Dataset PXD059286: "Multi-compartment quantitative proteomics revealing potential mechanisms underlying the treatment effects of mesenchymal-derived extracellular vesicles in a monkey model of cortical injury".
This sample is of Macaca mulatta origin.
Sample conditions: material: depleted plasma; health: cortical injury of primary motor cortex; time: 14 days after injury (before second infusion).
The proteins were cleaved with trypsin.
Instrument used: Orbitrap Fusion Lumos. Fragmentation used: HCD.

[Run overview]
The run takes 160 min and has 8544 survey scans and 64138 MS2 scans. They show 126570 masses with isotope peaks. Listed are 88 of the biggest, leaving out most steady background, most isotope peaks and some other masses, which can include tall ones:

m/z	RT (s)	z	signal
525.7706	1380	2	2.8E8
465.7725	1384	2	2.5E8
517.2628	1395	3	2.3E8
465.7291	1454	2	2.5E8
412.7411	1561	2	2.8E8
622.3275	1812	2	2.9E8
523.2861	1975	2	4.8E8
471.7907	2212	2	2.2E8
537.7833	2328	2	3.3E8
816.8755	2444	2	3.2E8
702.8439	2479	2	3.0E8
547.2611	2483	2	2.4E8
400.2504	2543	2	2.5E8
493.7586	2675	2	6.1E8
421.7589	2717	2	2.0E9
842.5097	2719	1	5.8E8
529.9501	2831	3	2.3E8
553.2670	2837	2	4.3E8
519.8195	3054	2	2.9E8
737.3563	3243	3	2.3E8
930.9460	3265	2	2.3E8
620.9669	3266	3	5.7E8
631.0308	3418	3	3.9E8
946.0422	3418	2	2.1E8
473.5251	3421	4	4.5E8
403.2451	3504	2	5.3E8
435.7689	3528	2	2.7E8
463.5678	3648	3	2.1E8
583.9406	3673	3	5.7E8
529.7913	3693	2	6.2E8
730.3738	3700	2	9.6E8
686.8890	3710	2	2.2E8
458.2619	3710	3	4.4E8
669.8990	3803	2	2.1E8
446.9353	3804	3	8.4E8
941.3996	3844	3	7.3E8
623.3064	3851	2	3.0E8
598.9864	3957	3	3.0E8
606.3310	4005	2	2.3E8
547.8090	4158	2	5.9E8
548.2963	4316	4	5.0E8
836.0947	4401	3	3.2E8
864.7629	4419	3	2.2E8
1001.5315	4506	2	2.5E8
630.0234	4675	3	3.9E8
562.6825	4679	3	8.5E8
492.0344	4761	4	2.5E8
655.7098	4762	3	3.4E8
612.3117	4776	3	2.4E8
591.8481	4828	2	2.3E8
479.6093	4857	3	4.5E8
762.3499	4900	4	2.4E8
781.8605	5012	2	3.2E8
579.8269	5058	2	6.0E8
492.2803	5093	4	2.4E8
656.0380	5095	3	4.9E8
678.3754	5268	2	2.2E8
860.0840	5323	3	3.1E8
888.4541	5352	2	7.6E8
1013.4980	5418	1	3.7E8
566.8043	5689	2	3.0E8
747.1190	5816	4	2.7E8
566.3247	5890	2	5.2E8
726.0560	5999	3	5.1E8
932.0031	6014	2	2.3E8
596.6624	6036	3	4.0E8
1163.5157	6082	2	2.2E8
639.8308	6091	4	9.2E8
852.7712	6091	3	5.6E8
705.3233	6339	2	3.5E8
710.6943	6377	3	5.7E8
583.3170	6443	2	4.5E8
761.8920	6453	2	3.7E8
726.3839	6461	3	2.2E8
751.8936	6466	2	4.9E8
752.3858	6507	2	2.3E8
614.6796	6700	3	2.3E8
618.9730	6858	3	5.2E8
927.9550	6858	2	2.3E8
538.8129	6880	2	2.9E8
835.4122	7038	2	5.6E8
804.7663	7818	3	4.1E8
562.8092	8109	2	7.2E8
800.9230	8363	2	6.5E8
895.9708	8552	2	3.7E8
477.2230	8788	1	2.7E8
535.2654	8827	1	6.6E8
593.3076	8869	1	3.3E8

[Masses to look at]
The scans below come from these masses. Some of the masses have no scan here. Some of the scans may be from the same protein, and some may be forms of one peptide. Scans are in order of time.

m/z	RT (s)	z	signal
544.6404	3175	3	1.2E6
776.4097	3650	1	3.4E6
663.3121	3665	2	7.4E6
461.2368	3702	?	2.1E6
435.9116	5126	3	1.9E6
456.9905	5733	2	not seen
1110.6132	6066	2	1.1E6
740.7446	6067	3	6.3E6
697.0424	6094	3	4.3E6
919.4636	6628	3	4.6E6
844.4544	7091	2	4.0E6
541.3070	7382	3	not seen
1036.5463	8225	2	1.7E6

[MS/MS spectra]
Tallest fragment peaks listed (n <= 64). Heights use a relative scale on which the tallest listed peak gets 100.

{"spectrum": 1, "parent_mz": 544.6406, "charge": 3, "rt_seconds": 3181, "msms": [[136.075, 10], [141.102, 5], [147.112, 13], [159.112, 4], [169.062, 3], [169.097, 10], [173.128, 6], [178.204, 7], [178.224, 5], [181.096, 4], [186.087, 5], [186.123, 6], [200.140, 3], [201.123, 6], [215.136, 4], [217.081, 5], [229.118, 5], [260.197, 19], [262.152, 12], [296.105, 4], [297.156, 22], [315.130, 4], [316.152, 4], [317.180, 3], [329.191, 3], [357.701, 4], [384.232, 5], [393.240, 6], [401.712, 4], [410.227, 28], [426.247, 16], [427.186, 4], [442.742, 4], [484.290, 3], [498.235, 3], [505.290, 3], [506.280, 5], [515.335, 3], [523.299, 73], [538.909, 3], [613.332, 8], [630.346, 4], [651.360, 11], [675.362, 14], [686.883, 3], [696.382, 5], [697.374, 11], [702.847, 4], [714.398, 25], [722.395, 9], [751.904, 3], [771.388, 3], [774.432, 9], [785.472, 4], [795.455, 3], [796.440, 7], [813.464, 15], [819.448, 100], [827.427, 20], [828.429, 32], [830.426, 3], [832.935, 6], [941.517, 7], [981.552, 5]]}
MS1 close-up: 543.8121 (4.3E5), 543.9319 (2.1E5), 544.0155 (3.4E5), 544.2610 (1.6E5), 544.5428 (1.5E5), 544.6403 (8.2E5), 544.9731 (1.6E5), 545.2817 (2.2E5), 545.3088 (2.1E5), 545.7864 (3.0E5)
Fragment assignments: y3 329.191, y4 426.247, y5 523.299, y5(2+) 262.152, y6 651.360, y7 722.395, y8 819.448, y8(2+) 410.227, b2 200.140, b7 714.398, b7(2+) 357.701, b8 813.464, b10 981.552, y8-NH3(2+) 401.712, b3-H2O(2+) 141.102, b7-H2O 696.382, b7-NH3 697.374, b8-H2O 795.455, b8-NH3 796.440, a8 785.472, int(PA) 169.097, int(PAQ) 297.156
Sequences that fit:
#1 AKVMLNGVPAQPPGPR | 0.99
Protein: Intercellular adhesion molecule 1 (ICAM1, Q5NKV6)

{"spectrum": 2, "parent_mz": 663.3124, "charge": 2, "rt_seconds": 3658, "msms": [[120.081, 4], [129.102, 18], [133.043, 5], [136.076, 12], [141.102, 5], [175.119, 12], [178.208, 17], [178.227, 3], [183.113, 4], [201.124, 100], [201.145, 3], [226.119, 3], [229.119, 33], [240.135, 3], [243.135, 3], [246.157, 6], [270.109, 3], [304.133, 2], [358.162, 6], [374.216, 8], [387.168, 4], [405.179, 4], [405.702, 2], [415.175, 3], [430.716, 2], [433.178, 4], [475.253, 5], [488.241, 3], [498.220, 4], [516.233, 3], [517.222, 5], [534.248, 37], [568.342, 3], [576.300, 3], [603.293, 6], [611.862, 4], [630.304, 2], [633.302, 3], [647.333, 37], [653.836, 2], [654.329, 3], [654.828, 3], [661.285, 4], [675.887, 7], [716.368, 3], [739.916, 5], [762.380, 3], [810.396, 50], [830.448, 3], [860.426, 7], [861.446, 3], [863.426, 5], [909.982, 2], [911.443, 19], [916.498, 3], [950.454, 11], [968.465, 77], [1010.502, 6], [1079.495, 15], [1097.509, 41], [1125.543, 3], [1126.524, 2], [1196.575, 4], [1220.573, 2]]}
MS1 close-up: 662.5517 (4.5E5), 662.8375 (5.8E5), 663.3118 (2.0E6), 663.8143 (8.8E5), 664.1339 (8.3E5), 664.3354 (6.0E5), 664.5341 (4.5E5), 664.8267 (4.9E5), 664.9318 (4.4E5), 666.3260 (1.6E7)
Fragment assignments: y1 175.119, y2 246.157, y3 374.216, y4 534.248, y5 647.333, y6 810.396, y6(2+) 405.702, y7 911.443, y8 968.465, y9 1097.509, b2 229.119, b3 358.162, b5 516.233, y4-NH3 517.222, y5-NH3 630.304, y8-H2O 950.454, y9-H2O 1079.495, b5-H2O 498.220, b6-H2O 661.285, a2 201.124, int(LE) 243.135, imm(C(cam)) 133.043, imm(Y) 136.076
Sequences that fit:
#1 DLEGTYLC[Carbamidomethyl]QAR | 0.99
Protein: Intercellular adhesion molecule 1 (ICAM1, Q5NKV6)

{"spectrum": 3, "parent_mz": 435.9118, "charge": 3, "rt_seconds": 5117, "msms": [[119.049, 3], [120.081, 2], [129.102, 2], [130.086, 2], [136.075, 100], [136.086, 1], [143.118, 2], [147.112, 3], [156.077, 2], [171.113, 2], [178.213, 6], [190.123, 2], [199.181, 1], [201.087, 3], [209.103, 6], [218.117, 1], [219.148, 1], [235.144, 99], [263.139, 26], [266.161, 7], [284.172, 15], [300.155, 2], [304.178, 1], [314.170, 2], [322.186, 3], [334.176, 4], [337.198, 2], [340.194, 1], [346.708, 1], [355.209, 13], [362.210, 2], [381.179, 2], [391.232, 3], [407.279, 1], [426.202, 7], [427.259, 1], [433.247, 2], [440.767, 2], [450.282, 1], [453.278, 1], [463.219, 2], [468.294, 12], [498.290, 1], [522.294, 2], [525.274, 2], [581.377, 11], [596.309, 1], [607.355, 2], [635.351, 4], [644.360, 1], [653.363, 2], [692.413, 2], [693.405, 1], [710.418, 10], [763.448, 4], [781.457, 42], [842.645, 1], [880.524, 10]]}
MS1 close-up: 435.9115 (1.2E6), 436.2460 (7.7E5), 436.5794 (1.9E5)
Fragment assignments: y1 147.112, y2 284.172, y3 355.209, y4 468.294, y5 581.377, y6 710.418, y7 781.457, y7(2+) 391.232, y8 880.524, y8(2+) 440.767, y9(2+) 522.294, b2 263.139, b3 426.202, b4 525.274, b5 596.309, y1-H2O 129.102, y1-NH3 130.086, y2-H2O 266.161, y3-H2O 337.198, y4-H2O 450.282, y6-H2O 692.413, y6-H2O(2+) 346.708, y7-H2O 763.448, a2 235.144, prec(2+) 653.363, int(VA-CO) 143.118, int(VA) 171.113, int(AE) 201.087, int(AH) 209.103, int(VAE) 300.155, int(AEL) 314.170, int(LAH) 322.186, int(YVA) 334.176, int(VYV) 362.210, int(VYVA) 433.247, int(YVAE) 463.219, imm(Y) 136.075
Sequences that fit:
#1 YVYVAELLAHK | 0.99
Protein: Paraoxonase (EGK_13925, A0A8J8YIF5)

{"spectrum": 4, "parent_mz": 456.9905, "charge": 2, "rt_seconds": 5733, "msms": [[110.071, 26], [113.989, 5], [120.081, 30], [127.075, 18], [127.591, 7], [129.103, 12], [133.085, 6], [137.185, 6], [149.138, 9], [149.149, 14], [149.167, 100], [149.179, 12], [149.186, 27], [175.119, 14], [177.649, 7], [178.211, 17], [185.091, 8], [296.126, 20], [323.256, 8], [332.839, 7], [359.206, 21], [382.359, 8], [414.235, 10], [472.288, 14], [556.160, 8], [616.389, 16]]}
Fragment assignments: none made
Sequences that fit: no confident match

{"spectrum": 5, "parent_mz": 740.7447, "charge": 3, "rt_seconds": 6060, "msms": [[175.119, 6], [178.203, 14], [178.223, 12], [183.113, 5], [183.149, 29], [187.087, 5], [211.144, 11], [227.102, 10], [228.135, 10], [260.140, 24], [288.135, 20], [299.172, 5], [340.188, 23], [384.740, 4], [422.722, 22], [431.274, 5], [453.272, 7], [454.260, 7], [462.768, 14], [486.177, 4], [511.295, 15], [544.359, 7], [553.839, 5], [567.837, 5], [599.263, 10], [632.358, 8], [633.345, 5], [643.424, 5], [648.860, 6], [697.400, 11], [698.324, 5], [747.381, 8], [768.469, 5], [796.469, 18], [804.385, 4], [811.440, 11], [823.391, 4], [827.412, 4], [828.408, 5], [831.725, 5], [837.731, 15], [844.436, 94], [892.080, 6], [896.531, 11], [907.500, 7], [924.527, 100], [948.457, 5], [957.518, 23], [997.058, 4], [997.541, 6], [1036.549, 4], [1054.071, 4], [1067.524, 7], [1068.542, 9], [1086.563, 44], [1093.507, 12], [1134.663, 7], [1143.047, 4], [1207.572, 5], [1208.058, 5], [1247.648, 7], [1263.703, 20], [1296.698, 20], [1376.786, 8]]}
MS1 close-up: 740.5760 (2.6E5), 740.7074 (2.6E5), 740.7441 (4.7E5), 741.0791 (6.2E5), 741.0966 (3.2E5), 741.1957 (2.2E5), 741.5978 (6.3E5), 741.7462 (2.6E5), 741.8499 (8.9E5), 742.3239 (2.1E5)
Fragment assignments: y5 633.345, y6 747.381, y7 844.436, y7(2+) 422.722, y8 957.518, y9 1086.563, y11 1296.698, y11(2+) 648.860, y17(2+) 997.058, y18(2+) 1054.071, b2 228.135, b3 299.172, b6 697.400, b7 796.469, b8 924.527, b8(2+) 462.768, b9(2+) 511.295, b10 1134.663, b10(2+) 567.837, b11 1263.703, b11(2+) 632.358, b12 1376.786, y7-NH3 827.412, y9-H2O 1068.542, b8-NH3 907.500, b8-NH3(2+) 454.260, a7 768.469, a8 896.531, int(PI-CO) 183.149, int(PI) 211.144, int(PIE) 340.188, int(PIEL) 453.272, int(PNC[Carbamidomethyl]N) 486.177, int(PNC[Carbamidomethyl]NL) 599.263
Sequences that fit:
#1 LNALREVQPIELPNC[Carbamidomethyl]NLVK | 0.99
Protein: Paraoxonase (EGK_13925, A0A8J8YIF5)

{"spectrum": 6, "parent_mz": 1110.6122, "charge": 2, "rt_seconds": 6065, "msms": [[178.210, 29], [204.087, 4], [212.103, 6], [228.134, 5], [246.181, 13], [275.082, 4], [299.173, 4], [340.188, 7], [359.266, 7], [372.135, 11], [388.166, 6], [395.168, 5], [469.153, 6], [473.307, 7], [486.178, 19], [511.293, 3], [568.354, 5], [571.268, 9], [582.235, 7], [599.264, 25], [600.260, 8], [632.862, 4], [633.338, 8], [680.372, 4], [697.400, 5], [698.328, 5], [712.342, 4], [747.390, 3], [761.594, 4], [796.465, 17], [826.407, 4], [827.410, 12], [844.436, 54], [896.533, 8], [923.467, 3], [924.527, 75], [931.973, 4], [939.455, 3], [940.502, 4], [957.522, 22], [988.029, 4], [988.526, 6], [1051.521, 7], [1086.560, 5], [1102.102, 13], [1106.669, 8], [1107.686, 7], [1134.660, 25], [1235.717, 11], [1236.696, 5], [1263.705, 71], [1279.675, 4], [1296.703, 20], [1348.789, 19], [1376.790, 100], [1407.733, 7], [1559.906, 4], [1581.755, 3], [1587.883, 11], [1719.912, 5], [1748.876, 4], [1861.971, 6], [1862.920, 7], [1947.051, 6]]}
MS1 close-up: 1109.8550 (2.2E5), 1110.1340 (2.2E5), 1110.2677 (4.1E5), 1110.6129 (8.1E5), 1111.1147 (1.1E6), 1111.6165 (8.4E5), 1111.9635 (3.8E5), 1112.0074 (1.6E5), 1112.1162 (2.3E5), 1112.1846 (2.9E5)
Same neutral mass as scan 5, in a different charge state and at about the same time. The peaks in common include scan 5's b11, b12, y5, y6, y7, y8, y9 and y11.
Fragment assignments: y2 246.181, y3 359.266, y4 473.307, y5 633.338, y6 747.390, y7 844.436, y8 957.522, y9 1086.560, y11 1296.703, b2 228.134, b3 299.173, b5 568.354, b6 697.400, b7 796.465, b8 924.527, b9(2+) 511.293, b10 1134.660, b11 1263.705, b12 1376.790, b14 1587.883, b16 1861.971, b17(2+) 988.029, y7-NH3 827.410, y8-NH3 940.502, y11-NH3 1279.675, y12-NH3 1407.733, y17-NH3(2+) 988.526, b6-NH3 680.372, a8 896.533, a10 1106.669, a11 1235.717, a12 1348.789, prec-NH3(2+) 1102.102, int(PN) 212.103, int(NC[Carbamidomethyl]) 275.082, int(PIE) 340.188, int(PNC[Carbamidomethyl]) 372.135, int(C[Carbamidomethyl]NL) 388.166, int(PNC[Carbamidomethyl]N) 486.178, int(PNC[Carbamidomethyl]NL) 599.264, int(PNC[Carbamidomethyl]NLV) 698.328
Sequences that fit:
#1 LNALREVQPIELPNC[Carbamidomethyl]NLVK | 0.99
Protein: Paraoxonase (EGK_13925, A0A8J8YIF5)

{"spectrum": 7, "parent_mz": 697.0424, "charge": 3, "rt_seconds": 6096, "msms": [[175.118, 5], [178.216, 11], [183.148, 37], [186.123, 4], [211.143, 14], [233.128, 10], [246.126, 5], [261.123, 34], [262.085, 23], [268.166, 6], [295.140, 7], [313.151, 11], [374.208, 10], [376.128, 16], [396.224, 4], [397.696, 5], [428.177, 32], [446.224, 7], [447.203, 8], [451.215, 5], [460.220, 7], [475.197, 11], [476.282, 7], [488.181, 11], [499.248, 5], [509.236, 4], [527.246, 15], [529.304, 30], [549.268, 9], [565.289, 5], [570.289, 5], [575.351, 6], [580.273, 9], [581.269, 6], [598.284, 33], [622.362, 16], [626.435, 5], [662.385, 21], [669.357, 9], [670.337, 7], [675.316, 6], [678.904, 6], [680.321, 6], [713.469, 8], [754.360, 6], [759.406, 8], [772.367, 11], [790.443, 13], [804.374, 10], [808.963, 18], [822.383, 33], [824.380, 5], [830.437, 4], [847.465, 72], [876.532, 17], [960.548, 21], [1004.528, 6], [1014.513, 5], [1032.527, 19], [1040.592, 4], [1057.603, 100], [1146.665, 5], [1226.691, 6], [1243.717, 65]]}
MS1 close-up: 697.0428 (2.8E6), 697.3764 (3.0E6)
Fragment assignments: y1 175.118, y4 476.282, y5 575.351, y6 662.385, y7 790.443, y8 847.465, y9 960.548, y10 1057.603, y10(2+) 529.304, b6 675.316, b7 822.383, b8(2+) 460.220, b9 1032.527, b10(2+) 565.289, y8-NH3 830.437, b7-H2O 804.374, b8-H2O(2+) 451.215, b9-H2O 1014.513, a2 246.126, a9 1004.528, int(PL-CO) 183.148, int(PL) 211.143, int(PIG) 268.166, int(PIGQ) 396.224
Sequences that fit:
#1 C[Carbamidomethyl]LKDGTFPLPIGQSVTVTR | 0.99
Protein: Intercellular adhesion molecule 1 (ICAM1, Q5NKV6)
Probably mixed in: TC[Carbamidomethyl]NVPYIPNGVYSPLRIK/3 at m/z 697.71, with b2 262.085, b3 376.128, b4 475.197, y5 626.435, y6 713.469, y7 876.532, y10 1146.665, y11 1243.717

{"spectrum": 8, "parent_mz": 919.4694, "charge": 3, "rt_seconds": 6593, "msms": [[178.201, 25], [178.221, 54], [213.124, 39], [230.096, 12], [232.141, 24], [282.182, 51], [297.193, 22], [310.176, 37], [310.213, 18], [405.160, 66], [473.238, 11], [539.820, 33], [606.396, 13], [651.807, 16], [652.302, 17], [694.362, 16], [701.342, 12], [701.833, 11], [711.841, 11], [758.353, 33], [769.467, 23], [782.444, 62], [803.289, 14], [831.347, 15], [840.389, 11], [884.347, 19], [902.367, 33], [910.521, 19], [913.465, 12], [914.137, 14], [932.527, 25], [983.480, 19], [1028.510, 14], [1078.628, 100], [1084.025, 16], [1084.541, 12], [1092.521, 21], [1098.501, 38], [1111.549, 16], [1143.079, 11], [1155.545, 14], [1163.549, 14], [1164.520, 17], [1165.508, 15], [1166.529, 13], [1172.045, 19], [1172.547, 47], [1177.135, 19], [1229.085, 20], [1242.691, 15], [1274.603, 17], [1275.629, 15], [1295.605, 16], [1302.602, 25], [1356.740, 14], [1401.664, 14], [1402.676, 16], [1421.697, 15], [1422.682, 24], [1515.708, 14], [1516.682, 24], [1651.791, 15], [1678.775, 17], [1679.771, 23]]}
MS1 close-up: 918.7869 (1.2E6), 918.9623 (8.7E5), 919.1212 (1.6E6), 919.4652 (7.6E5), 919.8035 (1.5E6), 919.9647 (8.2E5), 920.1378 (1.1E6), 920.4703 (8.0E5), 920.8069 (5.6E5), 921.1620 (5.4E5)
Fragment assignments: none made
Sequences that fit: unassigned

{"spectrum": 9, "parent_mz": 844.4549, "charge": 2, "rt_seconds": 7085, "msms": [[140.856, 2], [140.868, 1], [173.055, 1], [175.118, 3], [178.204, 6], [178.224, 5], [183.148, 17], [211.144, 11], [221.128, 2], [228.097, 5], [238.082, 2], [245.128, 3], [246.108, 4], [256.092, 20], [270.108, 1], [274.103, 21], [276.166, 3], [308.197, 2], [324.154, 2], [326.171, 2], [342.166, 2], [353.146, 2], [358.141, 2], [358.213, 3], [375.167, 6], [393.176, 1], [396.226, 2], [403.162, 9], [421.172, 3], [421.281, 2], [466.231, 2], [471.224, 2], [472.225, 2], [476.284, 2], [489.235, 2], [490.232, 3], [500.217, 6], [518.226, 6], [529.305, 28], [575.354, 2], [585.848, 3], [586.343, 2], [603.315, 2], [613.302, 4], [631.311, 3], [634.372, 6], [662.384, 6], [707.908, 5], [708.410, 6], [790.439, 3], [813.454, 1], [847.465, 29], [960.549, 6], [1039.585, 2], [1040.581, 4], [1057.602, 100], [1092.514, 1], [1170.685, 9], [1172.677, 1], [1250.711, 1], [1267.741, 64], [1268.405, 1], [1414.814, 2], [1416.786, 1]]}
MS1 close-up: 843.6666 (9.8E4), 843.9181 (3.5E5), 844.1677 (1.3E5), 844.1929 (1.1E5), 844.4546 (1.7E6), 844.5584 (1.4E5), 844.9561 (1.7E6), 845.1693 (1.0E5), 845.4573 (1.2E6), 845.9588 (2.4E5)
Compared with scan 7, this peptide measures about 401.21 Da lighter. Shared peaks include that scan's y4, y5, y6, y7, y8, y9, y10 and y10(2+). Shifted by that mass: that scan's b6 to 274.103 (b3 here), b7 to 421.172 (b4 here), b9 to 631.311 (b6 here).
Fragment assignments: y1 175.118, y2 276.166, y4 476.284, y5 575.354, y6 662.384, y7 790.439, y8 847.465, y9 960.549, y10 1057.602, y10(2+) 529.305, y11 1170.685, y11(2+) 585.848, y12 1267.741, y12(2+) 634.372, y13 1414.814, y13(2+) 707.908, b2 173.055, b3 274.103, b4 421.172, b5 518.226, b6 631.311, y3-NH3 358.213, y10-H2O 1039.585, y10-NH3 1040.581, y12-NH3 1250.711, b3-H2O 256.092, b4-H2O 403.162, b5-H2O 500.217, b6-H2O 613.302, a3 246.108, a4 393.176, a5 490.232, a6 603.315, int(PL-CO) 183.148, int(PL) 211.144, int(FP) 245.128, int(PLP) 308.197, int(PIGQ) 396.226, int(PLPI) 421.281, y13(2+) iso1 708.410
Sequences that fit:
#1 DGTFPLPIGQSVTVTR | 0.99
Protein: Intercellular adhesion molecule 1 (ICAM1, Q5NKV6)

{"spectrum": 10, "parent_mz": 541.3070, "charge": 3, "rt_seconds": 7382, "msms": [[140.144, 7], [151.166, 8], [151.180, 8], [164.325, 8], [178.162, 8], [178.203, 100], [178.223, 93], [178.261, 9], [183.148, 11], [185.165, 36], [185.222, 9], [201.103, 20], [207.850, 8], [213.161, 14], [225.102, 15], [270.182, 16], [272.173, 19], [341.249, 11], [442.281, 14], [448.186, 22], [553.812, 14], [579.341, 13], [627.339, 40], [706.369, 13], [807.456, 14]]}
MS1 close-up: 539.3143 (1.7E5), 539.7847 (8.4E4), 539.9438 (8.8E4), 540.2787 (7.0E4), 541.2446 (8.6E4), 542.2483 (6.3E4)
Fragment assignments: y2 272.173, y4 442.281, y5 579.341, y7 807.456, y10(2+) 553.812, y11(2+) 627.339, b2 213.161, b3 270.182, a2 185.165
Sequences that fit:
#1 VLGVFGELDLHGIPR | 0.99
Protein: Fibrocystin-L (EGK_19209, G7MZY9)

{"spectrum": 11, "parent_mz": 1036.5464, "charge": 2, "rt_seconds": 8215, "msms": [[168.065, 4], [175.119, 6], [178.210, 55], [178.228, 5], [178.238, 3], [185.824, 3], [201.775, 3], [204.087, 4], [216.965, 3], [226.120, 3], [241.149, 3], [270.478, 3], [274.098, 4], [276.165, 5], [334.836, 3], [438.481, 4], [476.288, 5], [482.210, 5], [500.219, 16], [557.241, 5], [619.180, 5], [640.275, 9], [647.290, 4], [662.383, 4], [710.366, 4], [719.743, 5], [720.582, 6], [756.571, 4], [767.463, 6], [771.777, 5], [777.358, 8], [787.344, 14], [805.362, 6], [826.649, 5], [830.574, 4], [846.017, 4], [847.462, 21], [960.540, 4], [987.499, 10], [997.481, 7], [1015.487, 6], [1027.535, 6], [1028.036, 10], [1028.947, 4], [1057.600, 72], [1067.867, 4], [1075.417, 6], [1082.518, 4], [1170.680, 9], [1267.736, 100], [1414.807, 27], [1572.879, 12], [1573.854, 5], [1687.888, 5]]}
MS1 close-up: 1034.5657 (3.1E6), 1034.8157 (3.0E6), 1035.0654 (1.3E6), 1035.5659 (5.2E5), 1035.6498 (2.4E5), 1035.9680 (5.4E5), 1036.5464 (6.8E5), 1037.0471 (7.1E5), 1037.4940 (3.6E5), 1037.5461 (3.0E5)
Compared with scan 7, this peptide measures about 17.03 Da lighter. The peaks in common include that scan's y1, y4, y6, y8, y9 and y10. Moved by the same mass: that scan's b7 to 805.362, b9 to 1015.487.
Fragment assignments: y1 175.119, y2 276.165, y4 476.288, y6 662.383, y8 847.462, y9 960.540, y10 1057.600, y11 1170.680, y12 1267.736, y13 1414.807, y15 1572.879, y16 1687.888, b4 500.219, b5 557.241, b7 805.362, b9 1015.487, b4-H2O 482.210, b6-H2O 640.275, b7-H2O 787.344, b9-H2O 997.481, a7 777.358, a9 987.499, prec-H2O(2+) 1027.535, prec-NH3(2+) 1028.036
Sequences that fit:
#1 C[Pyro-carbamidomethyl]LKDGTFPLPIGQSVTVTR | 0.70
Protein: Intercellular adhesion molecule 1 (ICAM1, Q5NKV6), if the peptide is right

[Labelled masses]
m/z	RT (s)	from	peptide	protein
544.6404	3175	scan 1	AKVMLNGVPAQPPGPR	ICAM1
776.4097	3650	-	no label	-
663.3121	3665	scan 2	DLEGTYLC[Carbamidomethyl]QAR	ICAM1
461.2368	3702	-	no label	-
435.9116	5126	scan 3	YVYVAELLAHK	Paraoxonase (A0A8J8YIF5)
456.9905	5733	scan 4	no label	-
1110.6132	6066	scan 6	LNALREVQPIELPNC[Carbamidomethyl]NLVK	Paraoxonase (A0A8J8YIF5)
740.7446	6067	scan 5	LNALREVQPIELPNC[Carbamidomethyl]NLVK	Paraoxonase (A0A8J8YIF5)
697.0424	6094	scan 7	C[Carbamidomethyl]LKDGTFPLPIGQSVTVTR	ICAM1
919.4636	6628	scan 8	no label	-
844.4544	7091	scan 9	DGTFPLPIGQSVTVTR	ICAM1
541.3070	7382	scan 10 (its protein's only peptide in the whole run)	VLGVFGELDLHGIPR	Fibrocystin-L (G7MZY9) (rests on one peptide)
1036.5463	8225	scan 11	C[Pyro-carbamidomethyl]LKDGTFPLPIGQSVTVTR (uncertain)	ICAM1, if the peptide is right

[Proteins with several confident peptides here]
- Scans 1, 2, 7 and 9: 4 peptides of Intercellular adhesion molecule 1 (ICAM1, Q5NKV6). These scans cover residues 338-353 and 431-460 of its 532 residues. Scan 11 may belong here too.
- Scans 3, 5 and 6: 2 peptides of Paraoxonase (EGK_13925, A0A8J8YIF5). These scans cover residues 28-46 and 234-244 of its 355 residues.